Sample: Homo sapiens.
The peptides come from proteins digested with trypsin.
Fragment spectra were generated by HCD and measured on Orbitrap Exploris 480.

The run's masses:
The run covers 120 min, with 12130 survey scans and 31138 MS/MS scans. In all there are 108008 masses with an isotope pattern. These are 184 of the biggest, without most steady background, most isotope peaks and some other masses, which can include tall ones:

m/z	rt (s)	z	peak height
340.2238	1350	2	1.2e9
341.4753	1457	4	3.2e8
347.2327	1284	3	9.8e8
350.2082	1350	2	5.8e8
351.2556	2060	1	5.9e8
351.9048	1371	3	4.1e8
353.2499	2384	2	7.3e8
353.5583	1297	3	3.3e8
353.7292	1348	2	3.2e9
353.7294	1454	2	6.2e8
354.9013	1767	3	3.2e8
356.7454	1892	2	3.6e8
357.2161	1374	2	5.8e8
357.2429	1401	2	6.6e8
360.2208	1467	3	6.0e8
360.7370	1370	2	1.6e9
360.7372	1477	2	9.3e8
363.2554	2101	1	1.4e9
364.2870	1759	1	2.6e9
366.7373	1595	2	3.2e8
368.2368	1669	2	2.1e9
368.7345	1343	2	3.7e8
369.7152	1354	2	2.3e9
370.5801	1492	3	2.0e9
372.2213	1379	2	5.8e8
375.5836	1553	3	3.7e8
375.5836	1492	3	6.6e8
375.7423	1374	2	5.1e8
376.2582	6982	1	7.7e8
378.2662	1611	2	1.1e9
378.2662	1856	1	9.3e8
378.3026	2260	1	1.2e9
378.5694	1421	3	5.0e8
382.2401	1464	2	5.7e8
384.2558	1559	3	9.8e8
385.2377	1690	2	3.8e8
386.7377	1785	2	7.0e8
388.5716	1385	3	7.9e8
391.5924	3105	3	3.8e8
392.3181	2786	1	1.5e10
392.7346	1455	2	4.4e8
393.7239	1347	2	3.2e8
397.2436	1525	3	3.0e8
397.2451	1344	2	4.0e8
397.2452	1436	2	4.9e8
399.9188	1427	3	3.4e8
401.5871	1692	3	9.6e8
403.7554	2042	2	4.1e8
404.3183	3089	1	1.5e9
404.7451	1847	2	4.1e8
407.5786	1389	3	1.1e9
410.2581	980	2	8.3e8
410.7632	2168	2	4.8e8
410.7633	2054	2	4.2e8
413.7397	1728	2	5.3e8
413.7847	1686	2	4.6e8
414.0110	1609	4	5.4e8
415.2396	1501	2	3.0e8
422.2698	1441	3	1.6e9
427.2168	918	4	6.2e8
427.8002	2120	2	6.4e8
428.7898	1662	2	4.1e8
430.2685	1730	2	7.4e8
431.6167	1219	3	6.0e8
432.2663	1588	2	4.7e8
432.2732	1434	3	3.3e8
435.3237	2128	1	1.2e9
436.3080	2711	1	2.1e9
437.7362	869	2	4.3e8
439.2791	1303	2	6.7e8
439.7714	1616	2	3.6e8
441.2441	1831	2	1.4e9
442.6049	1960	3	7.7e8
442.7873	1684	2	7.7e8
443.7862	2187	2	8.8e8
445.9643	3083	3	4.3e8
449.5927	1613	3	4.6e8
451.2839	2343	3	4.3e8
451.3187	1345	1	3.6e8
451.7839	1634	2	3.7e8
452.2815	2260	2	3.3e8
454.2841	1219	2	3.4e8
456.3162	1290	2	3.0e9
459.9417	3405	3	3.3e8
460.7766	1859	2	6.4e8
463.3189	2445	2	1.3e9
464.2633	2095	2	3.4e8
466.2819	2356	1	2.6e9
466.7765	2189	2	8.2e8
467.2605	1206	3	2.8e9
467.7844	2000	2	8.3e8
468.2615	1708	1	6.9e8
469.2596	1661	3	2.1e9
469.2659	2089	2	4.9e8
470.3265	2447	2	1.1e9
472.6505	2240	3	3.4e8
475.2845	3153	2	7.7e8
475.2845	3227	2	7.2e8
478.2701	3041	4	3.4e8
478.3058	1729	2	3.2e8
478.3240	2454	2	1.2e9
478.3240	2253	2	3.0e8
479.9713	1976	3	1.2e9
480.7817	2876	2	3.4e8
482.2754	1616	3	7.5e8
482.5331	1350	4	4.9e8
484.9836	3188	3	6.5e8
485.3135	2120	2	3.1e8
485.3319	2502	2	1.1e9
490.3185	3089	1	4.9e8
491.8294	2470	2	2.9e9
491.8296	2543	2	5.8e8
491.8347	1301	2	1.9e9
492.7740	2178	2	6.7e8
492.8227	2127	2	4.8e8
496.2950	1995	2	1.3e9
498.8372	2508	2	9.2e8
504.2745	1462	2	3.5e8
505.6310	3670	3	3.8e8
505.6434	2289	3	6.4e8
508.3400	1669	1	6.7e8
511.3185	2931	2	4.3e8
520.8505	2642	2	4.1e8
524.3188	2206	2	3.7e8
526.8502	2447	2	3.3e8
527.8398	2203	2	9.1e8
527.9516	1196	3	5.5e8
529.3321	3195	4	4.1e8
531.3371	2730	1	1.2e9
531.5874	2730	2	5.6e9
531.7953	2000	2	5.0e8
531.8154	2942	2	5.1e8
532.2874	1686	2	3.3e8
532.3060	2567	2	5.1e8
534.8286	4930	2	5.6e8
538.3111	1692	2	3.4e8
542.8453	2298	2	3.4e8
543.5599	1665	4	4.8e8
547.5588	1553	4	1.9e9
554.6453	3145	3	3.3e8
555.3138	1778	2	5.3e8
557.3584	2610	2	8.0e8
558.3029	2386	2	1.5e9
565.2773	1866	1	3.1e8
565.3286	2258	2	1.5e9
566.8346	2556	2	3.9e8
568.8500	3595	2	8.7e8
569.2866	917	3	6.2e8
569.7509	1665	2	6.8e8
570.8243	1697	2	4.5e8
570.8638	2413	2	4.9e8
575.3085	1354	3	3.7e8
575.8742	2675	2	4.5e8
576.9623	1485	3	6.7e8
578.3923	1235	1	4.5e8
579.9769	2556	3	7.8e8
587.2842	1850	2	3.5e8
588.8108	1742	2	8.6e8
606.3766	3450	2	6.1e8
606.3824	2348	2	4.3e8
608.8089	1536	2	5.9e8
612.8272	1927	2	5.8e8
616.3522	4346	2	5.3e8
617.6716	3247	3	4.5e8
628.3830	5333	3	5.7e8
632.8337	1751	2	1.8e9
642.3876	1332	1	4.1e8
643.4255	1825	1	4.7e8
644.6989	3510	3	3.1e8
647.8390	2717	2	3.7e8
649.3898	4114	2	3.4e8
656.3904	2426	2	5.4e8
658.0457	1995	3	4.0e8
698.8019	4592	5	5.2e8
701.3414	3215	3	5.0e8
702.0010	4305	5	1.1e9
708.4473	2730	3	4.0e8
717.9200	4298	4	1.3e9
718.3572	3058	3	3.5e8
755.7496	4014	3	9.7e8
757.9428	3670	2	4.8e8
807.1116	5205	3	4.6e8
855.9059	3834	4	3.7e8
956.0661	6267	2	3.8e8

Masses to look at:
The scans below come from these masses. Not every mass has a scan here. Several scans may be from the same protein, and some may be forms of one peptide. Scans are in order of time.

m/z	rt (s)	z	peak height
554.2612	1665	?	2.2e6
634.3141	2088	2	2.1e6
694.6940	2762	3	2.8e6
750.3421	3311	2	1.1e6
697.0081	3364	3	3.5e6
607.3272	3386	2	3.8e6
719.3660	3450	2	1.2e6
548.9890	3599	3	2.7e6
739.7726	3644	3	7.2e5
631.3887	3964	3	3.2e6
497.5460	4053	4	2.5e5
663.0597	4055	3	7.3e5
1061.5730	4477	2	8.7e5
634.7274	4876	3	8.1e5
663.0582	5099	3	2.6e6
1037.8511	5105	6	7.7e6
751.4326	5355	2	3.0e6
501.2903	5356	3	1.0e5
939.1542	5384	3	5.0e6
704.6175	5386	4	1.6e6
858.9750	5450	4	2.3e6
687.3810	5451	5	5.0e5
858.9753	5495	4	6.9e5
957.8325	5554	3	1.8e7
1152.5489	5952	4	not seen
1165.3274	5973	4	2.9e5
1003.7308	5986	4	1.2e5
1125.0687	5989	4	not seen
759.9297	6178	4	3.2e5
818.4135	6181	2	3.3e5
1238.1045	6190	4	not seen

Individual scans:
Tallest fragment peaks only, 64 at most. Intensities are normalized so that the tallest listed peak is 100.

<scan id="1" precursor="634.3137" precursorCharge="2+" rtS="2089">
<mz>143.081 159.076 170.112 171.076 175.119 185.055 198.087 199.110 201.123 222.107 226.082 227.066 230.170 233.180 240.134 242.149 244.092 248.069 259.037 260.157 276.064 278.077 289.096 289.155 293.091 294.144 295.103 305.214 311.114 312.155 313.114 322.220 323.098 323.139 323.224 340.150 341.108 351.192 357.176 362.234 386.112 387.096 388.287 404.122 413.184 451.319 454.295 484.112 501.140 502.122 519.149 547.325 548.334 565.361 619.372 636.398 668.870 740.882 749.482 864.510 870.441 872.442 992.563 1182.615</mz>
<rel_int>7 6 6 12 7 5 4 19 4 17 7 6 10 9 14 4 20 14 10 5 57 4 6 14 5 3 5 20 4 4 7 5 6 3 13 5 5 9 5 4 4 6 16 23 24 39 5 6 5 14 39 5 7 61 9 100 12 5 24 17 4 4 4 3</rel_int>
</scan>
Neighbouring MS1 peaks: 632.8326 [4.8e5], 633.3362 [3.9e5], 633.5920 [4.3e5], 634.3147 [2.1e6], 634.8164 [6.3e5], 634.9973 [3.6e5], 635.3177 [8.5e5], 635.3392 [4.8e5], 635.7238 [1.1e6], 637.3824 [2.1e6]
Ions assigned: 451.319 -> y(1); 565.361 -> y(2); 636.398 -> y(3); 749.482 -> y(4); 864.510 -> y(5); 992.563 -> y(6); 276.064 -> b(2); 404.122 -> b(3); 519.149 -> b(4); 548.334 -> y(2)-NH3; 619.372 -> y(3)-NH3; 386.112 -> b(3)-H2O; 387.096 -> b(3)-NH3; 501.140 -> b(4)-H2O; 502.122 -> b(4)-NH3; 248.069 -> a(2); 244.092 -> internal-QD; 289.096 -> internal-C[+57.0215]Q; 357.176 -> internal-QDI; 305.214 -> tag ion
Interpretation: DC[+57.0215]QDIANK[+304.2071], high, 99%

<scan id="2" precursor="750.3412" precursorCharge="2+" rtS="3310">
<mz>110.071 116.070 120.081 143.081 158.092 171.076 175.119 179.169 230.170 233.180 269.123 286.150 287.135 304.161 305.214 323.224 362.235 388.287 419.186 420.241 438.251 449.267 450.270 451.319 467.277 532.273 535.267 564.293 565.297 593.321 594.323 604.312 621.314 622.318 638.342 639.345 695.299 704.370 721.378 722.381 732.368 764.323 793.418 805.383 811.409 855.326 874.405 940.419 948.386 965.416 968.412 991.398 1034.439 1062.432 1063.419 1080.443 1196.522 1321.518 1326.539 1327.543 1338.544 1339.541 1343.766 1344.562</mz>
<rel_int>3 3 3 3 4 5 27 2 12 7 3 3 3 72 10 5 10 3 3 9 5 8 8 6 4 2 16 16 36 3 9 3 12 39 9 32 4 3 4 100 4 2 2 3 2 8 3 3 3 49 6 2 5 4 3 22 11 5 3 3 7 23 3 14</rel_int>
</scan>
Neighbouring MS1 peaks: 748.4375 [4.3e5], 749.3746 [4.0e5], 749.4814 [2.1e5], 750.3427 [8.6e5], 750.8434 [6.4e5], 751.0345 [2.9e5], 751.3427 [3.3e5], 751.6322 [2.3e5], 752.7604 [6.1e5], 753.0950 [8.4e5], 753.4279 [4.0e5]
Ions assigned: 175.119 -> y(1); 304.161 -> y(2); 419.186 -> y(3); 532.273 -> y(4); 805.383 -> y(6); 965.416 -> y(7); 1080.443 -> y(8); 420.241 -> b(1); 535.267 -> b(2); 695.299 -> b(3); 855.326 -> b(4); 968.412 -> b(5); 1196.522 -> b(7); 158.092 -> y(1)-NH3; 286.150 -> y(2)-H2O; 287.135 -> y(2)-NH3; 948.386 -> y(7)-NH3; 1062.432 -> y(8)-H2O; 1063.419 -> y(8)-NH3; 940.419 -> a(5); 305.214 -> tag ion
Interpretation: [+304.2071]-DN[+0.9840]C[+57.0215]C[+57.0215]ILDER, high, 99%

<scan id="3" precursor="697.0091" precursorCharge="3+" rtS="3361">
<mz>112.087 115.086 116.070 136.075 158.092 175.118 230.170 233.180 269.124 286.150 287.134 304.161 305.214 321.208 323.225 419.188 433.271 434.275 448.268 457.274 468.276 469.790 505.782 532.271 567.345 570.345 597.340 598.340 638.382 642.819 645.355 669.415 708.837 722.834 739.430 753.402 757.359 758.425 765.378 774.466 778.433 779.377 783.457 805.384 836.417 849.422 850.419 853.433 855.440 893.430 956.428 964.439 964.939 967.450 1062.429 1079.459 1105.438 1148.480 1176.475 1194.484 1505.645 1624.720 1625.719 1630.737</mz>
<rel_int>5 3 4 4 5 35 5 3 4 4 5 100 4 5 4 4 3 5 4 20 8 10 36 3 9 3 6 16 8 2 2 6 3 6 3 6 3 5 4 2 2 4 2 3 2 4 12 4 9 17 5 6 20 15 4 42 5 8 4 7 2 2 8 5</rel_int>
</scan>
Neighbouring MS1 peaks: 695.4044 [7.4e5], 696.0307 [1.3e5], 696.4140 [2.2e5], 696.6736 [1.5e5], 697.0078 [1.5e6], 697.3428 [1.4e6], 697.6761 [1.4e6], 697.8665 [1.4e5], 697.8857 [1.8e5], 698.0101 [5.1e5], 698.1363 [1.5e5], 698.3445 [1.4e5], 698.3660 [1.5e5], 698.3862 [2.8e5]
Against scan 2, this peptide measures about 589.34 Da heavier. The peaks in common include that scan's y(1), y(2), y(3), y(4) and y(6).
Ions assigned: 175.118 -> y(1); 304.161 -> y(2); 419.188 -> y(3); 532.271 -> y(4); 645.355 -> y(5); 805.384 -> y(6); 1079.459 -> y(8); 1194.484 -> y(9); 468.276 -> b(1); 567.345 -> b(2); 638.382 -> b(3); 739.430 -> b(4); 448.268 -> b(5)²⁺; 505.782 -> b(6)²⁺; 642.819 -> b(8)²⁺; 722.834 -> b(9)²⁺; 779.377 -> b(10)²⁺; 893.430 -> b(12)²⁺; 158.092 -> y(1)-NH3; 286.150 -> y(2)-H2O; 287.134 -> y(2)-NH3; 1062.429 -> y(8)-NH3; 1176.475 -> y(9)-H2O; 1505.645 -> y(12)-NH3; 112.087 -> R-NH3 immonium; 136.075 -> Y immonium; 305.214 -> tag ion
Interpretation: [+304.2071]-YVATRDNC[+57.0215]C[+57.0215]ILDER, high, 99%

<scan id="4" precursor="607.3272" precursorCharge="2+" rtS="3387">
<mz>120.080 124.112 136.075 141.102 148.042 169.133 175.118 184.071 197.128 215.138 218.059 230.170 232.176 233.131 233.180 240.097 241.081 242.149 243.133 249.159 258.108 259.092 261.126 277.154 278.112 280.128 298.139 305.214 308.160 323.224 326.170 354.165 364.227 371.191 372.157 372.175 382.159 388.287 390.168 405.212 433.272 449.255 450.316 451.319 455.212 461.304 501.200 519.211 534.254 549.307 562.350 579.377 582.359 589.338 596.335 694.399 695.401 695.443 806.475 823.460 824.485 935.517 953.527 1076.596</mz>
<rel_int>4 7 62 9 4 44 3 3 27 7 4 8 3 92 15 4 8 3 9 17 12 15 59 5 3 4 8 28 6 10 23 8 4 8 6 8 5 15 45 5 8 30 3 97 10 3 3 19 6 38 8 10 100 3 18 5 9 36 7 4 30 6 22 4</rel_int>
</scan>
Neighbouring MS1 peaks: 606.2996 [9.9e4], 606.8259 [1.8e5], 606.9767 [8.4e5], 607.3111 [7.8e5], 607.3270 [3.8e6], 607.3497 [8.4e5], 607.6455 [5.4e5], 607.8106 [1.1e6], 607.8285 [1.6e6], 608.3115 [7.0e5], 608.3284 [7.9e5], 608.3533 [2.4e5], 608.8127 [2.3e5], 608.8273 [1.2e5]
Ions assigned: 451.319 -> y(1); 582.359 -> y(2); 695.443 -> y(3); 824.485 -> y(4); 953.527 -> y(5); 261.126 -> b(2); 390.168 -> b(3); 519.211 -> b(4); 806.475 -> y(4)-H2O; 935.517 -> y(5)-H2O; 197.128 -> b(2)-CH4SO; 326.170 -> b(3)-CH4SO; 372.157 -> b(3)-H2O; 455.212 -> b(4)-CH4SO; 501.200 -> b(4)-H2O; 233.131 -> a(2); 215.138 -> internal-LE-CO; 241.081 -> internal-EE-H2O; 243.133 -> internal-LE; 259.092 -> internal-EE; 354.165 -> internal-LEE-H2O; 372.175 -> internal-LEE; 305.214 -> tag ion
Interpretation: M[+15.9949]LEEIMK[+304.2071], high, 99%

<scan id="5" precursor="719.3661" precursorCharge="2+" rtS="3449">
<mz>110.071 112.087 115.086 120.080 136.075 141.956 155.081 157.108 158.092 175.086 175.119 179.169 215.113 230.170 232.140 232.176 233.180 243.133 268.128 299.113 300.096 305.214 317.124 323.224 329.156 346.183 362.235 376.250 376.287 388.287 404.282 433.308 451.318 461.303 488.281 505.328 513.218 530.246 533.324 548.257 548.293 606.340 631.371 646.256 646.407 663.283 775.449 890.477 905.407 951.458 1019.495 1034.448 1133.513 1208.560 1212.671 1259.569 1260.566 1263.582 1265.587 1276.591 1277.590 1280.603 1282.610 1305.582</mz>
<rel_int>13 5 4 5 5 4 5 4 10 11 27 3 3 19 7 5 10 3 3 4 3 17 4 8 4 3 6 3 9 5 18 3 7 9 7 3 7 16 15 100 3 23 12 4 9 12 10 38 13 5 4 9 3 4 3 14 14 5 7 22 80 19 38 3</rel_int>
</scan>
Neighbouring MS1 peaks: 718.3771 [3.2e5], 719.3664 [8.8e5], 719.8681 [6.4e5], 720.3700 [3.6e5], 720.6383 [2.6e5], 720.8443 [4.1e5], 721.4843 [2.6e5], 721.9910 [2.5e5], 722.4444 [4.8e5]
Ions assigned: 175.119 -> y(1); 232.140 -> y(2); 346.183 -> y(3); 548.257 -> y(4); 663.283 -> y(5); 905.407 -> y(7); 1034.448 -> y(8); 404.282 -> b(1); 533.324 -> b(2); 646.407 -> b(3); 775.449 -> b(4); 890.477 -> b(5); 157.108 -> y(1)-H2O; 158.092 -> y(1)-NH3; 215.113 -> y(2)-NH3; 329.156 -> y(3)-NH3; 530.246 -> y(4)-H2O; 646.256 -> y(5)-NH3; 376.287 -> a(1); 505.328 -> a(2); 112.087 -> R-NH3 immonium; 305.214 -> tag ion
Interpretation: [+304.2071]-VELEDW[+15.9949]NGR, fairly high, 90%

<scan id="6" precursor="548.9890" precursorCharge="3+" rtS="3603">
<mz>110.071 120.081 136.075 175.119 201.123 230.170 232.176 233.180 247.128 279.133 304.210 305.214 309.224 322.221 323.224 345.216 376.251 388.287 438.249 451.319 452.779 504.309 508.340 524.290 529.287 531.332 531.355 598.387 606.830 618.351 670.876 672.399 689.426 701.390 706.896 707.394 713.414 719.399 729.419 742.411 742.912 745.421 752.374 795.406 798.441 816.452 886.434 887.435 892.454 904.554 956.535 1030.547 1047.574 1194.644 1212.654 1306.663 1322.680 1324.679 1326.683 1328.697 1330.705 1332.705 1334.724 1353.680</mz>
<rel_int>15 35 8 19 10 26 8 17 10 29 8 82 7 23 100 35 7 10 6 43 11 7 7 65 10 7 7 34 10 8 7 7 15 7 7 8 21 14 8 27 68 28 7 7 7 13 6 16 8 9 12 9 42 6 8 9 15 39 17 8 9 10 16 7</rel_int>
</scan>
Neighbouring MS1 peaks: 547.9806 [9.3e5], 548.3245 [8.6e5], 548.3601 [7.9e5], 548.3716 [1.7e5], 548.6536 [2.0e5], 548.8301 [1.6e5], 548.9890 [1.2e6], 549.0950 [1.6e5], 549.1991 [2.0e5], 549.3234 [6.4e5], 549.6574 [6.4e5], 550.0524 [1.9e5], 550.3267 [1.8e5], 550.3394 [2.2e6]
Ions assigned: 451.319 -> y(1); 598.387 -> y(2); 713.414 -> y(3); 956.535 -> y(6); 689.426 -> b(3); 345.216 -> b(3)²⁺; 1047.574 -> b(7); 524.290 -> b(7)²⁺; 1194.644 -> b(8); 672.399 -> b(3)-NH3; 729.419 -> b(4)-NH3; 816.452 -> b(5)-NH3; 1030.547 -> b(7)-NH3; 120.081 -> F immonium; 305.214 -> tag ion
Interpretation: [+304.2071]-RLDGSVDFK[+304.2071], high, 98%

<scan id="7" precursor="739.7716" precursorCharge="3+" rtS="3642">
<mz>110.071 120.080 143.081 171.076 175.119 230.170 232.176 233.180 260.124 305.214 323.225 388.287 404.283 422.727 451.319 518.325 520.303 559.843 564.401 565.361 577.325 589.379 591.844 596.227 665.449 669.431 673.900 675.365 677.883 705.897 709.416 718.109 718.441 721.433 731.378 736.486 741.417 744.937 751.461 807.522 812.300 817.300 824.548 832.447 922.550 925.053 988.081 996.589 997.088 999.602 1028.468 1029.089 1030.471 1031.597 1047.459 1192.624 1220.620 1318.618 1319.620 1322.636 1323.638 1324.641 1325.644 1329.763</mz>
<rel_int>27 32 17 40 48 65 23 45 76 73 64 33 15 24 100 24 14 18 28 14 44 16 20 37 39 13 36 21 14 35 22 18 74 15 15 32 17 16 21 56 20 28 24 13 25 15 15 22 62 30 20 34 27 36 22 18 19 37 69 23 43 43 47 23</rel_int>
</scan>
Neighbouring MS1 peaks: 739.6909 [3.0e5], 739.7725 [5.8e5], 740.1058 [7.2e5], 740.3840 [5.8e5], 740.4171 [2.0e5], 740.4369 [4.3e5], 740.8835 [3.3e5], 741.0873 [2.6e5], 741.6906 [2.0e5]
Ions assigned: 451.319 -> y(1); 564.401 -> y(2); 665.449 -> y(3); 736.486 -> y(4); 807.522 -> y(5); 922.550 -> y(6); 518.325 -> y(7)²⁺; 824.548 -> b(2); 591.844 -> b(5)²⁺; 705.897 -> b(7)²⁺; 741.417 -> b(8)²⁺; 305.214 -> tag ion
Interpretation: [+304.2071]-SK[+304.2071]P[+15.9949]NMIDAATLK[+304.2071], medium, 65%; alternatively [+304.2071]-SK[+304.2071]PNM[+15.9949]IDAATLK[+304.2071], very low, 35%

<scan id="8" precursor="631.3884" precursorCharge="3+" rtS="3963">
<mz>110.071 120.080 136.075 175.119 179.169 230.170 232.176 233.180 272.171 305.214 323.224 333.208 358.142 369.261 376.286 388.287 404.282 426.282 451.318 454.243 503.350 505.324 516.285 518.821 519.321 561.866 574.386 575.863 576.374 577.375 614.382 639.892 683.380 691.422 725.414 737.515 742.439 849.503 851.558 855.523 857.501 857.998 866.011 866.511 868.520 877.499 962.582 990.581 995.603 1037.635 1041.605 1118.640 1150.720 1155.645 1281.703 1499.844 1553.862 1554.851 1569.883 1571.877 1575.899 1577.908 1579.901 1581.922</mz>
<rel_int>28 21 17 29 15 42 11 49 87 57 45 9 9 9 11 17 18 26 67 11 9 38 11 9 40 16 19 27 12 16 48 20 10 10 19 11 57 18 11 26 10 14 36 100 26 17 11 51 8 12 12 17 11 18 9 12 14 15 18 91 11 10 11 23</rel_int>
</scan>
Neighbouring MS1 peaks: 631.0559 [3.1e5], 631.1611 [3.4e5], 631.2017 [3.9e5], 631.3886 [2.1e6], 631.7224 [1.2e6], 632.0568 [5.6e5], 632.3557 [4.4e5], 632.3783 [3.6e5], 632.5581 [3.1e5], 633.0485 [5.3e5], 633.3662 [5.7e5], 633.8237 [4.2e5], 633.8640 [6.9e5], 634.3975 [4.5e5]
Ions assigned: 451.318 -> y(1); 614.382 -> y(2); 742.439 -> y(3); 855.523 -> y(4); 1041.605 -> y(5); 1155.645 -> y(6); 737.515 -> b(1); 369.261 -> b(1)²⁺; 851.558 -> b(2); 426.282 -> b(2)²⁺; 1037.635 -> b(3); 519.321 -> b(3)²⁺; 1150.720 -> b(4); 575.863 -> b(4)²⁺; 639.892 -> b(5)²⁺; 725.414 -> y(3)-NH3; 136.075 -> Y immonium; 305.214 -> tag ion
Interpretation: [+304.2071]-K[+304.2071]NWIQYK[+304.2071], high, 99%

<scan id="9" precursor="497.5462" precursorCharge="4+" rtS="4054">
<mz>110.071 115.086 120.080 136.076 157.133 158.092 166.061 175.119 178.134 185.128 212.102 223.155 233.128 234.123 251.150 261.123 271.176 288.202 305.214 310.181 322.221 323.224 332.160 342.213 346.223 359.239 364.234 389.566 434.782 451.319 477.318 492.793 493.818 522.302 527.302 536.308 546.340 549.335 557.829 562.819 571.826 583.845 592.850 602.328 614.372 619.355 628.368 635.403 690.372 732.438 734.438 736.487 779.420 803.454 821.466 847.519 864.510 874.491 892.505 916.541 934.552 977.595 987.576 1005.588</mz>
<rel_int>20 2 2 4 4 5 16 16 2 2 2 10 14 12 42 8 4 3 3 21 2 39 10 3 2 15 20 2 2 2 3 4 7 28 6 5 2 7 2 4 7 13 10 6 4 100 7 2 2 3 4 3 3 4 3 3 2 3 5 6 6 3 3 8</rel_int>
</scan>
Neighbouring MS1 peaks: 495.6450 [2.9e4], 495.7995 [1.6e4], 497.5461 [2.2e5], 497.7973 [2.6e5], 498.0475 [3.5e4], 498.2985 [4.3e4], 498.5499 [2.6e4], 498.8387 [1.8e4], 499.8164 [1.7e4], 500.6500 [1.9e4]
Ions assigned: 175.119 -> y(1); 288.202 -> y(2); 359.239 -> y(3); 522.302 -> y(4); 619.355 -> y(5); 310.181 -> y(5)²⁺; 732.438 -> y(6); 434.782 -> b(5)²⁺; 549.335 -> b(7)²⁺; 592.850 -> b(8)²⁺; 628.368 -> b(9)²⁺; 158.092 -> y(1)-NH3; 271.176 -> y(2)-NH3; 342.213 -> y(3)-NH3; 602.328 -> y(5)-NH3; 583.845 -> b(8)-H2O²⁺; 157.133 -> internal-AI-CO; 185.128 -> internal-AI; 223.155 -> internal-HL-CO; 233.128 -> internal-PY-CO; 251.150 -> internal-HL; 261.123 -> internal-PY; 332.160 -> internal-PYA; 364.234 -> internal-HLI; 110.071 -> H immonium; 136.076 -> Y immonium; 305.214 -> tag ion
Interpretation: [+304.2071]-IHLISTQSAIPYALR, high, 99%

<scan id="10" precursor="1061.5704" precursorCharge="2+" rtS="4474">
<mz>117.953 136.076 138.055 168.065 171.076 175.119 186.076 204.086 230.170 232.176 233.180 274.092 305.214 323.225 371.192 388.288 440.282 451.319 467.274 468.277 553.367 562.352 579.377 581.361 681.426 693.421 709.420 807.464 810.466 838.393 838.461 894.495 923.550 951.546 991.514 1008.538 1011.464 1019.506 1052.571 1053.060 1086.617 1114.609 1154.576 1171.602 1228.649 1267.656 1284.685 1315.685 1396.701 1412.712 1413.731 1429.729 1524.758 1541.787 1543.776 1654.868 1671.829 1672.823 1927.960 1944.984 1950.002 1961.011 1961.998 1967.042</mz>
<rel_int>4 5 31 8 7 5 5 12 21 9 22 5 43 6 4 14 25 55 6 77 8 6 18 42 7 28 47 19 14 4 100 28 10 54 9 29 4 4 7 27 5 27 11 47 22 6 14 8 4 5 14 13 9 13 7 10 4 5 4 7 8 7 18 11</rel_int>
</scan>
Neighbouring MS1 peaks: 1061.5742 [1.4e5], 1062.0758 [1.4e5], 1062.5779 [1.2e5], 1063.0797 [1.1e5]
Ions assigned: 451.319 -> y(1); 579.377 -> y(2); 693.421 -> y(3); 807.464 -> y(4); 894.495 -> y(5); 1008.538 -> y(6); 1171.602 -> y(7); 1284.685 -> y(8); 1413.731 -> y(9); 1541.787 -> y(10); 1654.868 -> y(11); 468.277 -> b(1); 581.361 -> b(2); 709.420 -> b(3); 838.461 -> b(4); 951.546 -> b(5); 1114.609 -> b(6); 1228.649 -> b(7); 1315.685 -> b(8); 1429.729 -> b(9); 1543.776 -> b(10); 1671.829 -> b(11); 562.352 -> y(2)-NH3; 991.514 -> y(6)-NH3; 1154.576 -> y(7)-NH3; 1267.656 -> y(8)-NH3; 1396.701 -> y(9)-NH3; 1524.758 -> y(10)-NH3; 1412.712 -> b(9)-NH3; 440.282 -> a(1); 553.367 -> a(2); 681.426 -> a(3); 810.466 -> a(4); 923.550 -> a(5); 1086.617 -> a(6); 1052.571 -> prec-H2O²⁺; 1053.060 -> prec-NH3²⁺; 371.192 -> internal-LQE; 136.076 -> Y immonium; 305.214 -> tag ion; 1672.823 -> b(11)+i
Interpretation: [+304.2071]-YLQEIYNSNNQK[+304.2071], high, 99%

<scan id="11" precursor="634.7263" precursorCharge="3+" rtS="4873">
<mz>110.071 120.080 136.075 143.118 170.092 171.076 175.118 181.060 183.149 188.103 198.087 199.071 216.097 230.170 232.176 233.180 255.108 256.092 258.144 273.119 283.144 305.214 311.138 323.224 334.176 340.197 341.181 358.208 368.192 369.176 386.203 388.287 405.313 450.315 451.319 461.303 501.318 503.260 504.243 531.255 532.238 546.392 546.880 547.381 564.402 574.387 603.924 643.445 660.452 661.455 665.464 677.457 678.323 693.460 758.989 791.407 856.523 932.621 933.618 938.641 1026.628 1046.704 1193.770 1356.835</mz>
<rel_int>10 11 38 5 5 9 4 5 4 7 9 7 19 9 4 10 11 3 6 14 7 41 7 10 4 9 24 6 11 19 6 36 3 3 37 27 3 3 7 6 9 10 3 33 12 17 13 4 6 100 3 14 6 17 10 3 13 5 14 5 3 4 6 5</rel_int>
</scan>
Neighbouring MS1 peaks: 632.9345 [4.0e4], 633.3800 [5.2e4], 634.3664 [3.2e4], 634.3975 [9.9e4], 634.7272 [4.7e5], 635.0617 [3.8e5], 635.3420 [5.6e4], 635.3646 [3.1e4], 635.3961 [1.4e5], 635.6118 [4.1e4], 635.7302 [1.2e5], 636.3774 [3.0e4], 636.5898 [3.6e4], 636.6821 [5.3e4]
Ions assigned: 451.319 -> y(1); 564.402 -> y(2); 661.455 -> y(3); 547.381 -> y(4)²⁺; 603.924 -> y(5)²⁺; 677.457 -> y(6)²⁺; 758.989 -> y(7)²⁺; 216.097 -> b(2); 273.119 -> b(3); 386.203 -> b(4); 546.392 -> y(2)-H2O; 643.445 -> y(3)-H2O; 198.087 -> b(2)-H2O; 199.071 -> b(2)-NH3; 255.108 -> b(3)-H2O; 256.092 -> b(3)-NH3; 368.192 -> b(4)-H2O; 369.176 -> b(4)-NH3; 531.255 -> b(5)-H2O; 532.238 -> b(5)-NH3; 678.323 -> b(6)-H2O; 791.407 -> b(7)-H2O; 188.103 -> a(2); 358.208 -> a(4); 258.144 -> internal-SGL; 283.144 -> internal-YF-CO; 311.138 -> internal-YF; 334.176 -> internal-GLY; 693.460 -> internal-FIK[+304.2071]; 856.523 -> internal-YFIK[+304.2071]; 120.080 -> F immonium; 136.075 -> Y immonium; 305.214 -> tag ion
Interpretation: QSGLYFIK[+304.2071]PLK[+304.2071], high, 99%

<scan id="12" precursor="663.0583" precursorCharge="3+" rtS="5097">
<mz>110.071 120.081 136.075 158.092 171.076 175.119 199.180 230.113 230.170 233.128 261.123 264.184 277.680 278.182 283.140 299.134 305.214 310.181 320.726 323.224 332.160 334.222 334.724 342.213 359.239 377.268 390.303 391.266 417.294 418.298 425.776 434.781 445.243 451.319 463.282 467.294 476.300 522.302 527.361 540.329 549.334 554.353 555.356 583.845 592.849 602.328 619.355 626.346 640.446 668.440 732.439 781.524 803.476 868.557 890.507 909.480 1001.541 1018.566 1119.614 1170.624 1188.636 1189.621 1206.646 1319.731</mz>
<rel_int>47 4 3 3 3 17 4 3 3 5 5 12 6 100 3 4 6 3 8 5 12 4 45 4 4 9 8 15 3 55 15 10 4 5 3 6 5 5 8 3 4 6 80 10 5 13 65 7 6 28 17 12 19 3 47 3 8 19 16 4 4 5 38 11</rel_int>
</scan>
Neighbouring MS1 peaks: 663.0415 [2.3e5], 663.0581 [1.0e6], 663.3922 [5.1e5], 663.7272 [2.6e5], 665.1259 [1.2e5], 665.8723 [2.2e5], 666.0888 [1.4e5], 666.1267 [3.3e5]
The same neutral mass as scan 9, in a different charge state, but 17 min later. The peaks in common include that scan's b(7)²⁺, b(8)²⁺, y(1), y(3), y(4), y(5), y(5)²⁺ and y(6).
Ions assigned: 175.119 -> y(1); 359.239 -> y(3); 522.302 -> y(4); 619.355 -> y(5); 310.181 -> y(5)²⁺; 732.439 -> y(6); 803.476 -> y(7); 890.507 -> y(8); 1018.566 -> y(9); 1119.614 -> y(10); 1206.646 -> y(11); 1319.731 -> y(12); 418.298 -> b(1); 555.356 -> b(2); 278.182 -> b(2)²⁺; 668.440 -> b(3); 334.724 -> b(3)²⁺; 781.524 -> b(4); 391.266 -> b(4)²⁺; 868.557 -> b(5); 434.781 -> b(5)²⁺; 549.334 -> b(7)²⁺; 592.849 -> b(8)²⁺; 158.092 -> y(1)-NH3; 342.213 -> y(3)-NH3; 602.328 -> y(5)-NH3; 1001.541 -> y(9)-NH3; 1188.636 -> y(11)-H2O; 1189.621 -> y(11)-NH3; 425.776 -> b(5)-H2O²⁺; 476.300 -> b(6)-H2O²⁺; 540.329 -> b(7)-H2O²⁺; 583.845 -> b(8)-H2O²⁺; 390.303 -> a(1); 527.361 -> a(2); 640.446 -> a(3); 230.113 -> internal-TQ; 233.128 -> internal-PY-CO; 261.123 -> internal-PY; 332.160 -> internal-PYA; 445.243 -> internal-AIPY; 110.071 -> H immonium; 136.075 -> Y immonium; 305.214 -> tag ion
Interpretation: [+304.2071]-IHLISTQSAIPYALR, high, 99%

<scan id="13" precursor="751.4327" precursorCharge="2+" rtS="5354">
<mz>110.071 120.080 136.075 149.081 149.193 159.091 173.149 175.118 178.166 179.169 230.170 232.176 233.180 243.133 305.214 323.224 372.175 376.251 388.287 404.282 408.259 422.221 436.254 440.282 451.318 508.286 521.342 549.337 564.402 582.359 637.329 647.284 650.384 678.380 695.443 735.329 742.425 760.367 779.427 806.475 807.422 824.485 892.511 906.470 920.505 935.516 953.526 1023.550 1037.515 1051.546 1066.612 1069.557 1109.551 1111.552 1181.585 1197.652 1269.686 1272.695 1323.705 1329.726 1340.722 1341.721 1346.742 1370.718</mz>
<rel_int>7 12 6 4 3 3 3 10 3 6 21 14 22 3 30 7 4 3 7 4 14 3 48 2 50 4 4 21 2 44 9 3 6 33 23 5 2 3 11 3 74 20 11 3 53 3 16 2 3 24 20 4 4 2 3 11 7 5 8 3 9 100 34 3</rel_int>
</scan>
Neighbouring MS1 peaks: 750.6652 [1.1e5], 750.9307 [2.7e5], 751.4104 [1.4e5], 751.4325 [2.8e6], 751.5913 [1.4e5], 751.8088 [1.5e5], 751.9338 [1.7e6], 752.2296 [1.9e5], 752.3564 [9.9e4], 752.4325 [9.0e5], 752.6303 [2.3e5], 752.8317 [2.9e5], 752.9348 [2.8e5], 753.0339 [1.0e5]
Against scan 4, the neutral mass is about 288.21 Da heavier. The peaks in common include scan 4's y(1), y(2), y(3), y(4) and y(5). Moved by the same mass: that scan's b(2) to 549.337, b(3) to 678.380, b(4) to 807.422.
Ions assigned: 451.318 -> y(1); 582.359 -> y(2); 695.443 -> y(3); 824.485 -> y(4); 953.526 -> y(5); 1066.612 -> y(6); 436.254 -> b(1); 549.337 -> b(2); 678.380 -> b(3); 807.422 -> b(4); 920.505 -> b(5); 1051.546 -> b(6); 806.475 -> y(4)-H2O; 935.516 -> y(5)-H2O; 408.259 -> a(1); 521.342 -> a(2); 650.384 -> a(3); 779.427 -> a(4); 892.511 -> a(5); 1023.550 -> a(6); 742.425 -> prec-H2O²⁺; 243.133 -> internal-LE; 372.175 -> internal-LEE; 305.214 -> tag ion
Interpretation: [+304.2071]-MLEEIMK[+304.2071], high, 99%

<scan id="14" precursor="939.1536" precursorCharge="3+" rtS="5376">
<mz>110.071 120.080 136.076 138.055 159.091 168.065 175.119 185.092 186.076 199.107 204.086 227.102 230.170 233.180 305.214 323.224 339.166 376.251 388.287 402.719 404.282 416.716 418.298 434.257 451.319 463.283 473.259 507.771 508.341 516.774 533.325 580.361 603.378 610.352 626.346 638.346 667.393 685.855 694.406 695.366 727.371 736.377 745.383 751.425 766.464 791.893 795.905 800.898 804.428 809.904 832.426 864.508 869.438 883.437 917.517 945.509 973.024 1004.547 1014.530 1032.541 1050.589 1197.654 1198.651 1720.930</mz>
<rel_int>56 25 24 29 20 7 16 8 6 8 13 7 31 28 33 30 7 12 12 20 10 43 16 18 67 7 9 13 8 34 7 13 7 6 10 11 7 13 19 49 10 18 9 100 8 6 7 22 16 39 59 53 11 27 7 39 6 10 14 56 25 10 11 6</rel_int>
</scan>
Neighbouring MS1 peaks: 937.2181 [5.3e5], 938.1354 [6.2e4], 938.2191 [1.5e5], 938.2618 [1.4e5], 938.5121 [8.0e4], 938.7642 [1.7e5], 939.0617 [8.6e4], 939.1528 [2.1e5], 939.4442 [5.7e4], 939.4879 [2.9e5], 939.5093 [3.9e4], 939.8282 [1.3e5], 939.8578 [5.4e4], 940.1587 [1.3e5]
Ions assigned: 451.319 -> y(1); 580.361 -> y(2); 694.406 -> y(3); 751.425 -> y(4); 864.508 -> y(5); 1050.589 -> y(6); 1197.654 -> y(7); 434.257 -> b(1); 638.346 -> b(3); 695.366 -> b(4); 832.426 -> b(5); 416.716 -> b(5)²⁺; 945.509 -> b(6); 473.259 -> b(6)²⁺; 1032.541 -> b(7); 516.774 -> b(7)²⁺; 745.383 -> b(12)²⁺; 809.904 -> b(13)²⁺; 883.437 -> b(14)²⁺; 1014.530 -> b(7)-H2O; 507.771 -> b(7)-H2O²⁺; 685.855 -> b(11)-H2O²⁺; 736.377 -> b(12)-H2O²⁺; 800.898 -> b(13)-H2O²⁺; 463.283 -> a(2); 610.352 -> a(3); 804.428 -> a(5); 917.517 -> a(6); 1004.547 -> a(7); 185.092 -> internal-SP; 199.107 -> internal-PT; 110.071 -> H immonium; 120.080 -> F immonium; 159.091 -> W immonium; 305.214 -> tag ion; 1198.651 -> y(7)+i
Interpretation: [+304.2071]-EGFGHLSPTGTTEFWLGNEK[+304.2071], high, 99%

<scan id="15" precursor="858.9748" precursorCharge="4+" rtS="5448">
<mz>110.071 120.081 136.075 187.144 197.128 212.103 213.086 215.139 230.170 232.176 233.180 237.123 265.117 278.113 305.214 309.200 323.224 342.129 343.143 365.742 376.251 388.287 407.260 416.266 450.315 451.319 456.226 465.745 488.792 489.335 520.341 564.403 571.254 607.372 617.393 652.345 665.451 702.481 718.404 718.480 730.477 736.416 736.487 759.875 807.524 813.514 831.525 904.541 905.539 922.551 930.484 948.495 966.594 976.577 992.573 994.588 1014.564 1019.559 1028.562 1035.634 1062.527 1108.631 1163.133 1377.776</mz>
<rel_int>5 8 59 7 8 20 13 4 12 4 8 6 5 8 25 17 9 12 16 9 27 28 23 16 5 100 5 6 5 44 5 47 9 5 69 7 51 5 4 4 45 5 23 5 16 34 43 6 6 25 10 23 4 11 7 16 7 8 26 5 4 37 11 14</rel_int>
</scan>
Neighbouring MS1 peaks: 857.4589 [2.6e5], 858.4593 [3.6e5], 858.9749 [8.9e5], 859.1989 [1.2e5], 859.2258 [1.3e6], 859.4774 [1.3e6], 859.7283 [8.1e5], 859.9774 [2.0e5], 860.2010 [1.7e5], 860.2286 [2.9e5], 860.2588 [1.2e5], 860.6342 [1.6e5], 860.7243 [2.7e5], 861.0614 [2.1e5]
Ions assigned: 451.319 -> y(1); 564.403 -> y(2); 665.451 -> y(3); 736.487 -> y(4); 807.524 -> y(5); 922.551 -> y(6); 1035.634 -> y(7); 1377.776 -> y(10); 905.539 -> y(11)²⁺; 992.573 -> y(13)²⁺; 1163.133 -> y(16)²⁺; 376.251 -> b(1); 489.335 -> b(2); 617.393 -> b(3); 730.477 -> b(4); 831.525 -> b(5); 994.588 -> b(6); 1108.631 -> b(7); 1028.562 -> b(13)²⁺; 718.480 -> y(4)-H2O; 904.541 -> y(6)-H2O; 813.514 -> b(5)-H2O; 976.577 -> b(6)-H2O; 1019.559 -> b(13)-H2O²⁺; 702.481 -> a(4); 966.594 -> a(6); 187.144 -> internal-LT-CO; 197.128 -> internal-LT-H2O; 212.103 -> internal-NP; 213.086 -> internal-PD; 215.139 -> internal-LT; 237.123 -> internal-TY-CO; 265.117 -> internal-TY; 278.113 -> internal-YN; 342.129 -> internal-PDE; 343.143 -> internal-PNM; 456.226 -> internal-PNMI; 520.341 -> internal-SK[+304.2071]; 571.254 -> internal-PNMID; 607.372 -> internal-SSK[+304.2071]; 736.416 -> internal-ESSK[+304.2071]; 948.495 -> internal-PDESSK[+304.2071]; 136.075 -> Y immonium; 305.214 -> tag ion
Interpretation: [+304.2071]-AIQLTYNPDESSK[+304.2071]PNMIDAATLK[+304.2071], high, 99%

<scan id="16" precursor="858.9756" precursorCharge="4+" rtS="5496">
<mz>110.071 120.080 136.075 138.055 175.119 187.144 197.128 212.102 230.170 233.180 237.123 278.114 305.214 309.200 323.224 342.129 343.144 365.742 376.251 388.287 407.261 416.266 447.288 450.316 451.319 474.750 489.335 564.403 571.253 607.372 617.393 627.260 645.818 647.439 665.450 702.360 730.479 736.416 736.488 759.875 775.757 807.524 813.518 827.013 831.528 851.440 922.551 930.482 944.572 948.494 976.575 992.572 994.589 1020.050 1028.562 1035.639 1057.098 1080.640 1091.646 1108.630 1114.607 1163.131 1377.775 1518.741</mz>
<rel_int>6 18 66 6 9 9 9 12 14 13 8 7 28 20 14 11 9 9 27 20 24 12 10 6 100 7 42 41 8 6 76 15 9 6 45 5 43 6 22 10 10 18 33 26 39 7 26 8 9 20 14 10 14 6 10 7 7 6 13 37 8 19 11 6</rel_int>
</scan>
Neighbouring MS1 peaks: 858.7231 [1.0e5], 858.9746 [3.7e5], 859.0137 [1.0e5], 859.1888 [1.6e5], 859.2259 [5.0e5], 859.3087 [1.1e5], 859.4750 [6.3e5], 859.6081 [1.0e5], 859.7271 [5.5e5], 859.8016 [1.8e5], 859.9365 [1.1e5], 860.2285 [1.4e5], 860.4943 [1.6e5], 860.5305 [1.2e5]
The same precursor as scan 15. Shared peaks include scan 15's y(3), y(4), y(5), y(6), y(7), y(10), y(13)²⁺ and y(16)²⁺.
Ions assigned: 451.319 -> y(1); 564.403 -> y(2); 665.450 -> y(3); 736.488 -> y(4); 807.524 -> y(5); 922.551 -> y(6); 1035.639 -> y(7); 1377.775 -> y(10); 992.572 -> y(13)²⁺; 1057.098 -> y(14)²⁺; 1114.607 -> y(15)²⁺; 1163.131 -> y(16)²⁺; 775.757 -> y(16)³⁺; 376.251 -> b(1); 489.335 -> b(2); 617.393 -> b(3); 730.479 -> b(4); 831.528 -> b(5); 994.589 -> b(6); 1108.630 -> b(7); 1028.562 -> b(13)²⁺; 647.439 -> y(3)-H2O; 813.518 -> b(5)-H2O; 976.575 -> b(6)-H2O; 1020.050 -> b(13)-NH3²⁺; 1080.640 -> a(7); 212.102 -> internal-NP; 278.114 -> internal-YN; 342.129 -> internal-PDE; 343.144 -> internal-PNM; 571.253 -> internal-PNMID; 607.372 -> internal-SSK[+304.2071]; 736.416 -> internal-ESSK[+304.2071]; 948.494 -> internal-PDESSK[+304.2071]; 136.075 -> Y immonium; 305.214 -> tag ion
Interpretation: [+304.2071]-AIQLTYNPDESSK[+304.2071]PNMIDAATLK[+304.2071], high, 99%

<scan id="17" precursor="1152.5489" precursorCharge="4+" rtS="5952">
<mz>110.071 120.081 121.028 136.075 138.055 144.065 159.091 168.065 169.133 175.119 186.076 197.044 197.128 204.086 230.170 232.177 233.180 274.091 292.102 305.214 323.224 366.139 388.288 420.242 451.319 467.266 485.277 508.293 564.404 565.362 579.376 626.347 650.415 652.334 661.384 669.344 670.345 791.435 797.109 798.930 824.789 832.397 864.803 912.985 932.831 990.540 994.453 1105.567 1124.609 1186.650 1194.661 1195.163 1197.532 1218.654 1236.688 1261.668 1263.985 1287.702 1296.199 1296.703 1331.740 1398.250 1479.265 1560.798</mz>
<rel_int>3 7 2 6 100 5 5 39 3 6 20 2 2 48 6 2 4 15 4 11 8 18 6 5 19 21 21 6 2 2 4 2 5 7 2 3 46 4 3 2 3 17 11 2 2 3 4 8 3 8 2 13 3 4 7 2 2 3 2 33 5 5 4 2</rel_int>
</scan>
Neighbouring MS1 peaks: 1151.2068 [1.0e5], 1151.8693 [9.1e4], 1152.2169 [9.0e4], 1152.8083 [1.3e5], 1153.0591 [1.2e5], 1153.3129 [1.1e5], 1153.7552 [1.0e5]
Ions assigned: 451.319 -> y(1); 565.362 -> y(2); 467.266 -> y(9)³⁺; 420.242 -> b(1); 661.384 -> b(3); 990.540 -> b(6); 1105.567 -> b(7); 1218.654 -> b(8); 1331.740 -> b(9); 798.930 -> b(11)²⁺; 912.985 -> b(13)²⁺; 138.055 -> ox HexNAc fragment; 144.065 -> ox HexNAc fragment; 168.065 -> ox HexNAc-2H2O; 186.076 -> ox HexNAc-H2O; 204.086 -> ox HexNAc; 366.139 -> ox HexHexNAc; 797.109 -> Y0³⁺; 864.803 -> Y1³⁺; 1195.163 -> Y0²⁺; 1296.703 -> Y1²⁺; 1398.250 -> Y2²⁺; 1479.265 -> Y3²⁺; 110.071 -> H immonium; 305.214 -> tag ion
Interpretation: [+304.2071]-DLQSLEDILHQVENK[+304.2071] carrying about 2216 Da of N-glycan of unsettled composition, taking the precursor as the M+2 isotope peak, fairly high, 90%

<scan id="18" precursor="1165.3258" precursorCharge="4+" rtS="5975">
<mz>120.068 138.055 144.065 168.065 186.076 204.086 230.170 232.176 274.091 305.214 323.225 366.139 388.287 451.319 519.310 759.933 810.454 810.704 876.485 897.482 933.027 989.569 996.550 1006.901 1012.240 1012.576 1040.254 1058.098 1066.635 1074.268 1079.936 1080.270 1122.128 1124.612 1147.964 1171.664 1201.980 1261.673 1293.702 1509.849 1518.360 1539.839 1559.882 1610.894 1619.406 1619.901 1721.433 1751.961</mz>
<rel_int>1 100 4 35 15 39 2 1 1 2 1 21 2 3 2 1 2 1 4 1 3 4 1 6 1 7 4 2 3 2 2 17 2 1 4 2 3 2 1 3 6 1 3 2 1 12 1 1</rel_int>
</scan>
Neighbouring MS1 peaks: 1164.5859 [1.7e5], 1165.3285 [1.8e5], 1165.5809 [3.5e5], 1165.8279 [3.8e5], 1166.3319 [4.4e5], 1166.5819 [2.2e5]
Ions assigned: 451.319 -> y(1); 1171.664 -> y(7); 519.310 -> b(2); 1066.635 -> b(4); 1751.961 -> b(10); 876.485 -> b(10)²⁺; 933.027 -> b(11)²⁺; 989.569 -> b(12)²⁺; 1058.098 -> b(13)²⁺; 1122.128 -> b(14)²⁺; 1619.901 -> b(9)-NH3; 810.454 -> b(9)-NH3²⁺; 138.055 -> ox HexNAc fragment; 144.065 -> ox HexNAc fragment; 168.065 -> ox HexNAc-2H2O; 186.076 -> ox HexNAc-H2O; 204.086 -> ox HexNAc; 366.139 -> ox HexHexNAc; 1012.576 -> Y0³⁺; 1080.270 -> Y1³⁺; 1147.964 -> Y2³⁺; 1201.980 -> Y3³⁺; 1518.360 -> Y0²⁺; 1721.433 -> Y2²⁺; 305.214 -> tag ion
Interpretation: [+304.2071]-VDK[+304.2071]DLQSLEDILHQVEN[+1622.5816]K[+304.2071], fairly high, 90%

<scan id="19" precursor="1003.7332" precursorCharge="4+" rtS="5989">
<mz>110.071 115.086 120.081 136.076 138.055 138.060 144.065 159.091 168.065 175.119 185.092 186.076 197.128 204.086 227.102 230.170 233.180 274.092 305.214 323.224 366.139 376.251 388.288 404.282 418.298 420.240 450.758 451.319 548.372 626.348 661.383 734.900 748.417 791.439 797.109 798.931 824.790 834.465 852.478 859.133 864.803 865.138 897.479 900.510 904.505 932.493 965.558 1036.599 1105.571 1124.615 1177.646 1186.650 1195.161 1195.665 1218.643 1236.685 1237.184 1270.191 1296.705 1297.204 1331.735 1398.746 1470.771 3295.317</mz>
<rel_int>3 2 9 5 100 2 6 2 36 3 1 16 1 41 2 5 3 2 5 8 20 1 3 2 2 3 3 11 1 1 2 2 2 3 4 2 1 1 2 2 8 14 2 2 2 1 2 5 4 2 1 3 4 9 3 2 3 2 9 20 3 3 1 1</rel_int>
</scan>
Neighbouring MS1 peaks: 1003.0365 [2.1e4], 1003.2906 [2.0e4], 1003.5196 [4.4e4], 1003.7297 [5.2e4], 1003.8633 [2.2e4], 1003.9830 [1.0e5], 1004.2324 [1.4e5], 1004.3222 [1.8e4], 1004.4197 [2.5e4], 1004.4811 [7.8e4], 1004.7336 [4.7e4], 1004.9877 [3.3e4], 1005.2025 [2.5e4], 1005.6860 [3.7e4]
Ions assigned: 451.319 -> y(1); 420.240 -> b(1); 661.383 -> b(3); 748.417 -> b(4); 1105.571 -> b(7); 1218.643 -> b(8); 1331.735 -> b(9); 734.900 -> b(10)²⁺; 798.931 -> b(11)²⁺; 904.505 -> y(5)-NH3; 138.055 -> ox HexNAc fragment; 144.065 -> ox HexNAc fragment; 168.065 -> ox HexNAc-2H2O; 186.076 -> ox HexNAc-H2O; 204.086 -> ox HexNAc; 366.139 -> ox HexHexNAc; 797.109 -> Y0³⁺; 864.803 -> Y1³⁺; 932.493 -> Y2³⁺; 1195.161 -> Y0²⁺; 1296.705 -> Y1²⁺; 110.071 -> H immonium; 305.214 -> tag ion; 865.138 -> Y1³⁺+i; 1195.665 -> Y0²⁺+i; 1297.204 -> Y1²⁺+i
Interpretation: [+304.2071]-DLQSLEDILHQVEN[+1622.5816]K[+304.2071], fairly high, 90%

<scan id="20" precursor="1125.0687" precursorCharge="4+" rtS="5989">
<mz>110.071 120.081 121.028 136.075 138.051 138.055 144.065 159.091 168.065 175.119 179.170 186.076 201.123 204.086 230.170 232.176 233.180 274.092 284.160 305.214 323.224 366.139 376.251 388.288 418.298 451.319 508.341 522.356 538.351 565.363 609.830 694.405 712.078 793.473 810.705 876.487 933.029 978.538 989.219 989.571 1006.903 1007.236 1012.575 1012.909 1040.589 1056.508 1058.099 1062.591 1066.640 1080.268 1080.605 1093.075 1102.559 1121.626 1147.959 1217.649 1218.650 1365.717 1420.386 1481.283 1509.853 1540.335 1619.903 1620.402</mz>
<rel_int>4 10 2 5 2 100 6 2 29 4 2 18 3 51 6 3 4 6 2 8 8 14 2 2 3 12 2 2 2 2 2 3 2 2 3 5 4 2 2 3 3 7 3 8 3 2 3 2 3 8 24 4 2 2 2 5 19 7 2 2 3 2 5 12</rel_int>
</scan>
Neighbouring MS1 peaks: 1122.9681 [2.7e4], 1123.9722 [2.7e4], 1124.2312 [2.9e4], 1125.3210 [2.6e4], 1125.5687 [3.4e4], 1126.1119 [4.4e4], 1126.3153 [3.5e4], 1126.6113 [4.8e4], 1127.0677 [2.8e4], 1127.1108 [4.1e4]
Ions assigned: 451.319 -> y(1); 565.363 -> y(2); 694.405 -> y(3); 793.473 -> y(4); 1066.640 -> b(4); 876.487 -> b(10)²⁺; 933.029 -> b(11)²⁺; 989.571 -> b(12)²⁺; 1058.099 -> b(13)²⁺; 1040.589 -> y(6)-H2O; 1619.903 -> b(9)-NH3; 138.055 -> ox HexNAc fragment; 144.065 -> ox HexNAc fragment; 168.065 -> ox HexNAc-2H2O; 186.076 -> ox HexNAc-H2O; 204.086 -> ox HexNAc; 366.139 -> ox HexHexNAc; 1012.575 -> Y0³⁺; 1080.268 -> Y1³⁺; 1147.959 -> Y2³⁺; 201.123 -> internal-SL; 110.071 -> H immonium; 305.214 -> tag ion; 1012.909 -> Y0³⁺+i; 1080.605 -> Y1³⁺+i
Interpretation: [+304.2071]-VDK[+304.2071]DLQSLEDILHQVEN[+1460.5288]K[+304.2071] with an M+1 precursor, fairly high, 90%

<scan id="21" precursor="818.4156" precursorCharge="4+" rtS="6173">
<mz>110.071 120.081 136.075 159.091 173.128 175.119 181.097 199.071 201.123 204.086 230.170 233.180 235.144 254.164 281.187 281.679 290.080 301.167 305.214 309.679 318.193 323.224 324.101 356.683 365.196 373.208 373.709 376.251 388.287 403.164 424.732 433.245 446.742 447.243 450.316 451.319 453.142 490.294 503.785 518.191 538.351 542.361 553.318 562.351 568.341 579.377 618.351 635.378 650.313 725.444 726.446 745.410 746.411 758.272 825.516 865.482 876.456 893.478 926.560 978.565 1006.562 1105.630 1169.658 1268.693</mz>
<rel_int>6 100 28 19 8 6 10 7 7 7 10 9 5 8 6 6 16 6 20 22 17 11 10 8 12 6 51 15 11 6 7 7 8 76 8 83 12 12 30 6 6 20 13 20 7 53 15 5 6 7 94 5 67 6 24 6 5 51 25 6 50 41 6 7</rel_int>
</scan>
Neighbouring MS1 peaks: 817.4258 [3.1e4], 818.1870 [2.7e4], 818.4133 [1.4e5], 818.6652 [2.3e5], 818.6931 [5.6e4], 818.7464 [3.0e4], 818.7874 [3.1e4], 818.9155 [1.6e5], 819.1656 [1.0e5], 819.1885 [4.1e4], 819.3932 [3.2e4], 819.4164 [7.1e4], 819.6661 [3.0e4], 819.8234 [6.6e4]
Ions assigned: 451.319 -> y(1); 579.377 -> y(2); 726.446 -> y(3); 825.516 -> y(4); 926.560 -> y(5); 1169.658 -> y(7); 376.251 -> b(1); 490.294 -> b(2); 618.351 -> b(3); 746.411 -> b(4); 893.478 -> b(5); 1006.562 -> b(6); 1105.630 -> b(7); 1268.693 -> b(8); 562.351 -> y(2)-NH3; 281.679 -> y(2)-NH3²⁺; 876.456 -> b(5)-NH3; 865.482 -> a(5); 978.565 -> a(6); 173.128 -> internal-TV-CO; 201.123 -> internal-TV; 290.080 -> internal-C[+57.0215]E; 324.101 -> internal-YC[+57.0215]; 403.164 -> internal-C[+57.0215]EI; 453.142 -> internal-YC[+57.0215]E; 518.191 -> internal-C[+57.0215]EID; 120.081 -> F immonium; 136.075 -> Y immonium; 159.091 -> W immonium; 305.214 -> tag ion
Interpretation: [+304.2071]-ANQQFLVYC[+57.0215]EIDGSGN[+0.9840]GWTVFQK[+304.2071], medium, 70%; alternatively [+304.2071]-ANQQFLVYC[+57.0215]EIDGSGNGWTVFQK[+304.2071] with an M+1 precursor, very low, 15%

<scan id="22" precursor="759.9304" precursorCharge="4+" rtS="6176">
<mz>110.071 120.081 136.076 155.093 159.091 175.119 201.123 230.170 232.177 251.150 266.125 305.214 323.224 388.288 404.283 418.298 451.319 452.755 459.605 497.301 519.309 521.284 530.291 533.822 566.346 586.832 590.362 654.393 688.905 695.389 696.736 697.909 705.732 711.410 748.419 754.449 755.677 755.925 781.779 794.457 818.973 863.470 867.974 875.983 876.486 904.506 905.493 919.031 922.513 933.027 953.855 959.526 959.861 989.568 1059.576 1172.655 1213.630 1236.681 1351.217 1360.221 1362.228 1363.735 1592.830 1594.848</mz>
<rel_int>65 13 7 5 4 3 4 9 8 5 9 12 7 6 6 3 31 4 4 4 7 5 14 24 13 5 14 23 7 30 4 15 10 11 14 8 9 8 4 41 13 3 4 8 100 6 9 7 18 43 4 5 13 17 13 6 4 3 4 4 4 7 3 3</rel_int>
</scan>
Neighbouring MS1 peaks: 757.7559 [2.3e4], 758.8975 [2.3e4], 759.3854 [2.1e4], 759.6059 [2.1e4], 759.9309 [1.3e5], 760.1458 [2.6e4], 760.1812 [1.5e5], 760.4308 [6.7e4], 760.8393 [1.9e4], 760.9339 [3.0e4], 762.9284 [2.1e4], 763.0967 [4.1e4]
Ions assigned: 451.319 -> y(1); 566.346 -> y(2); 695.389 -> y(3); 794.457 -> y(4); 922.513 -> y(5); 1059.576 -> y(6); 530.291 -> y(6)²⁺; 1172.655 -> y(7); 586.832 -> y(7)²⁺; 404.283 -> b(1); 519.309 -> b(2); 533.822 -> b(4)²⁺; 590.362 -> b(5)²⁺; 654.393 -> b(6)²⁺; 697.909 -> b(7)²⁺; 754.449 -> b(8)²⁺; 818.973 -> b(9)²⁺; 876.486 -> b(10)²⁺; 933.027 -> b(11)²⁺; 989.568 -> b(12)²⁺; 705.732 -> b(13)³⁺; 748.419 -> b(14)³⁺; 904.506 -> y(5)-H2O; 905.493 -> y(5)-NH3; 452.755 -> y(5)-H2O²⁺; 521.284 -> y(6)-H2O²⁺; 688.905 -> b(7)-H2O²⁺; 867.974 -> b(10)-NH3²⁺; 755.677 -> prec-NH3⁴⁺; 201.123 -> internal-SL; 251.150 -> internal-LH; 266.125 -> internal-HQ; 110.071 -> H immonium; 305.214 -> tag ion; 755.925 -> prec-NH3⁴⁺+i
Interpretation: [+304.2071]-VDK[+304.2071]DLQSLEDILHQVEN[+0.9840]K[+304.2071], high, 99%

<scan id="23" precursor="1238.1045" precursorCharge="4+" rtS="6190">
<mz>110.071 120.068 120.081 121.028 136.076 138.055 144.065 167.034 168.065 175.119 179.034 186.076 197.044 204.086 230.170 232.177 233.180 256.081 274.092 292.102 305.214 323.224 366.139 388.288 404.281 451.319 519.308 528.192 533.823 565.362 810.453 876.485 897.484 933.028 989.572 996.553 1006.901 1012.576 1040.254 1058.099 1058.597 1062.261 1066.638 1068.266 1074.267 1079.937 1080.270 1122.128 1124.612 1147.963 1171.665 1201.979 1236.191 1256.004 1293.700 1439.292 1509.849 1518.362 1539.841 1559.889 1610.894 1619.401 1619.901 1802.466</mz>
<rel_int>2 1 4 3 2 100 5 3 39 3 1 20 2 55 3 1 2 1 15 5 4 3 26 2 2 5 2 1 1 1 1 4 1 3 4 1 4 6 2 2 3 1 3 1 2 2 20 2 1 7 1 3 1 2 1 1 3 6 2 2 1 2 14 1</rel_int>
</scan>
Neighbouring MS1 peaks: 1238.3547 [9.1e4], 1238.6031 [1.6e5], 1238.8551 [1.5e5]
Ions assigned: 451.319 -> y(1); 565.362 -> y(2); 1058.597 -> y(6); 1171.665 -> y(7); 404.281 -> b(1); 519.308 -> b(2); 1066.638 -> b(4); 533.823 -> b(4)²⁺; 876.485 -> b(10)²⁺; 933.028 -> b(11)²⁺; 989.572 -> b(12)²⁺; 1058.099 -> b(13)²⁺; 1122.128 -> b(14)²⁺; 1236.191 -> b(16)²⁺; 1619.901 -> b(9)-NH3; 810.453 -> b(9)-NH3²⁺; 138.055 -> ox HexNAc fragment; 144.065 -> ox HexNAc fragment; 168.065 -> ox HexNAc-2H2O; 186.076 -> ox HexNAc-H2O; 204.086 -> ox HexNAc; 274.092 -> ox NeuAc-H2O; 292.102 -> ox NeuAc; 366.139 -> ox HexHexNAc; 528.192 -> ox Hex2HexNAc; 1012.576 -> Y0³⁺; 1080.270 -> Y1³⁺; 1147.963 -> Y2³⁺; 1201.979 -> Y3³⁺; 1256.004 -> Y4³⁺; 1518.362 -> Y0²⁺; 1802.466 -> Y3²⁺; 110.071 -> H immonium; 305.214 -> tag ion
Interpretation: [+304.2071]-VDK[+304.2071]DLQSLEDILHQVEN[+1913.6770]K[+304.2071], fairly high, 90%

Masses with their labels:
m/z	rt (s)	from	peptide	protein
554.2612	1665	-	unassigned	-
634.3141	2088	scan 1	DC[+57.0215]QDIANK[+304.2071]	FGG
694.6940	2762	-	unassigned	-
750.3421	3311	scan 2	[+304.2071]-DN[+0.9840]C[+57.0215]C[+57.0215]ILDER	FGG
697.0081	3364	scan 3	[+304.2071]-YVATRDNC[+57.0215]C[+57.0215]ILDER	FGG
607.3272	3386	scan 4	M[+15.9949]LEEIMK[+304.2071]	FGG
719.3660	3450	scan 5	[+304.2071]-VELEDW[+15.9949]NGR	FGG
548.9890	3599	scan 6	[+304.2071]-RLDGSVDFK[+304.2071]	FGG
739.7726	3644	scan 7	[+304.2071]-SK[+304.2071]P[+15.9949]NMIDAATLK[+304.2071] (site uncertain)	FGG
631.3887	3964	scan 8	[+304.2071]-K[+304.2071]NWIQYK[+304.2071]	FGG
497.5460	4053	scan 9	[+304.2071]-IHLISTQSAIPYALR	FGG
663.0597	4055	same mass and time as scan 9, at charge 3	[+304.2071]-IHLISTQSAIPYALR	FGG
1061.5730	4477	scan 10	[+304.2071]-YLQEIYNSNNQK[+304.2071]	FGG
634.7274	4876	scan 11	QSGLYFIK[+304.2071]PLK[+304.2071]	FGG
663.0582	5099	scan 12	[+304.2071]-IHLISTQSAIPYALR	FGG
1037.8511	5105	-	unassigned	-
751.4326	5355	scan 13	[+304.2071]-MLEEIMK[+304.2071]	FGG
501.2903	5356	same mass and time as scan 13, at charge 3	[+304.2071]-MLEEIMK[+304.2071]	FGG
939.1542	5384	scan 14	[+304.2071]-EGFGHLSPTGTTEFWLGNEK[+304.2071]	FGG
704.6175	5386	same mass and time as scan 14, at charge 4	[+304.2071]-EGFGHLSPTGTTEFWLGNEK[+304.2071]	FGG
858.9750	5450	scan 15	[+304.2071]-AIQLTYNPDESSK[+304.2071]PNMIDAATLK[+304.2071]	FGG
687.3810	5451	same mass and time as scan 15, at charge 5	[+304.2071]-AIQLTYNPDESSK[+304.2071]PNMIDAATLK[+304.2071]	FGG
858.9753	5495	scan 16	[+304.2071]-AIQLTYNPDESSK[+304.2071]PNMIDAATLK[+304.2071]	FGG
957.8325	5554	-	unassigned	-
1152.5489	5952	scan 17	[+304.2071]-DLQSLEDILHQVENK[+304.2071], glycosylated (about 2216 Da of glycan, composition uncertain), taking the precursor as the M+2 isotope peak	FGG
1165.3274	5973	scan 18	[+304.2071]-VDK[+304.2071]DLQSLEDILHQVEN[+1622.5816]K[+304.2071]	FGG
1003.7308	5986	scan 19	[+304.2071]-DLQSLEDILHQVEN[+1622.5816]K[+304.2071]	FGG
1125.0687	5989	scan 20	[+304.2071]-VDK[+304.2071]DLQSLEDILHQVEN[+1460.5288]K[+304.2071] with an M+1 precursor	FGG
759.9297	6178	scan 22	[+304.2071]-VDK[+304.2071]DLQSLEDILHQVEN[+0.9840]K[+304.2071]	FGG
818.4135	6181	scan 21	[+304.2071]-ANQQFLVYC[+57.0215]EIDGSGN[+0.9840]GWTVFQK[+304.2071] (uncertain)	FGG
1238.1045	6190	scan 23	[+304.2071]-VDK[+304.2071]DLQSLEDILHQVEN[+1913.6770]K[+304.2071]	FGG

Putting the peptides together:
- Scans 1, 2, 3, 4, 5, 6, 7, 8, 9, 10, 11, 12, 13, 14, 15, 16, 17, 18, 19, 20, 21, 22 and 23: 16 peptides of Fibrinogen gamma chain (FGG, P02679). These scans cover residues 27-40, 62-79, 89-111, 115-121, 135-146, 178-185 and 189-282 of its 453 residues.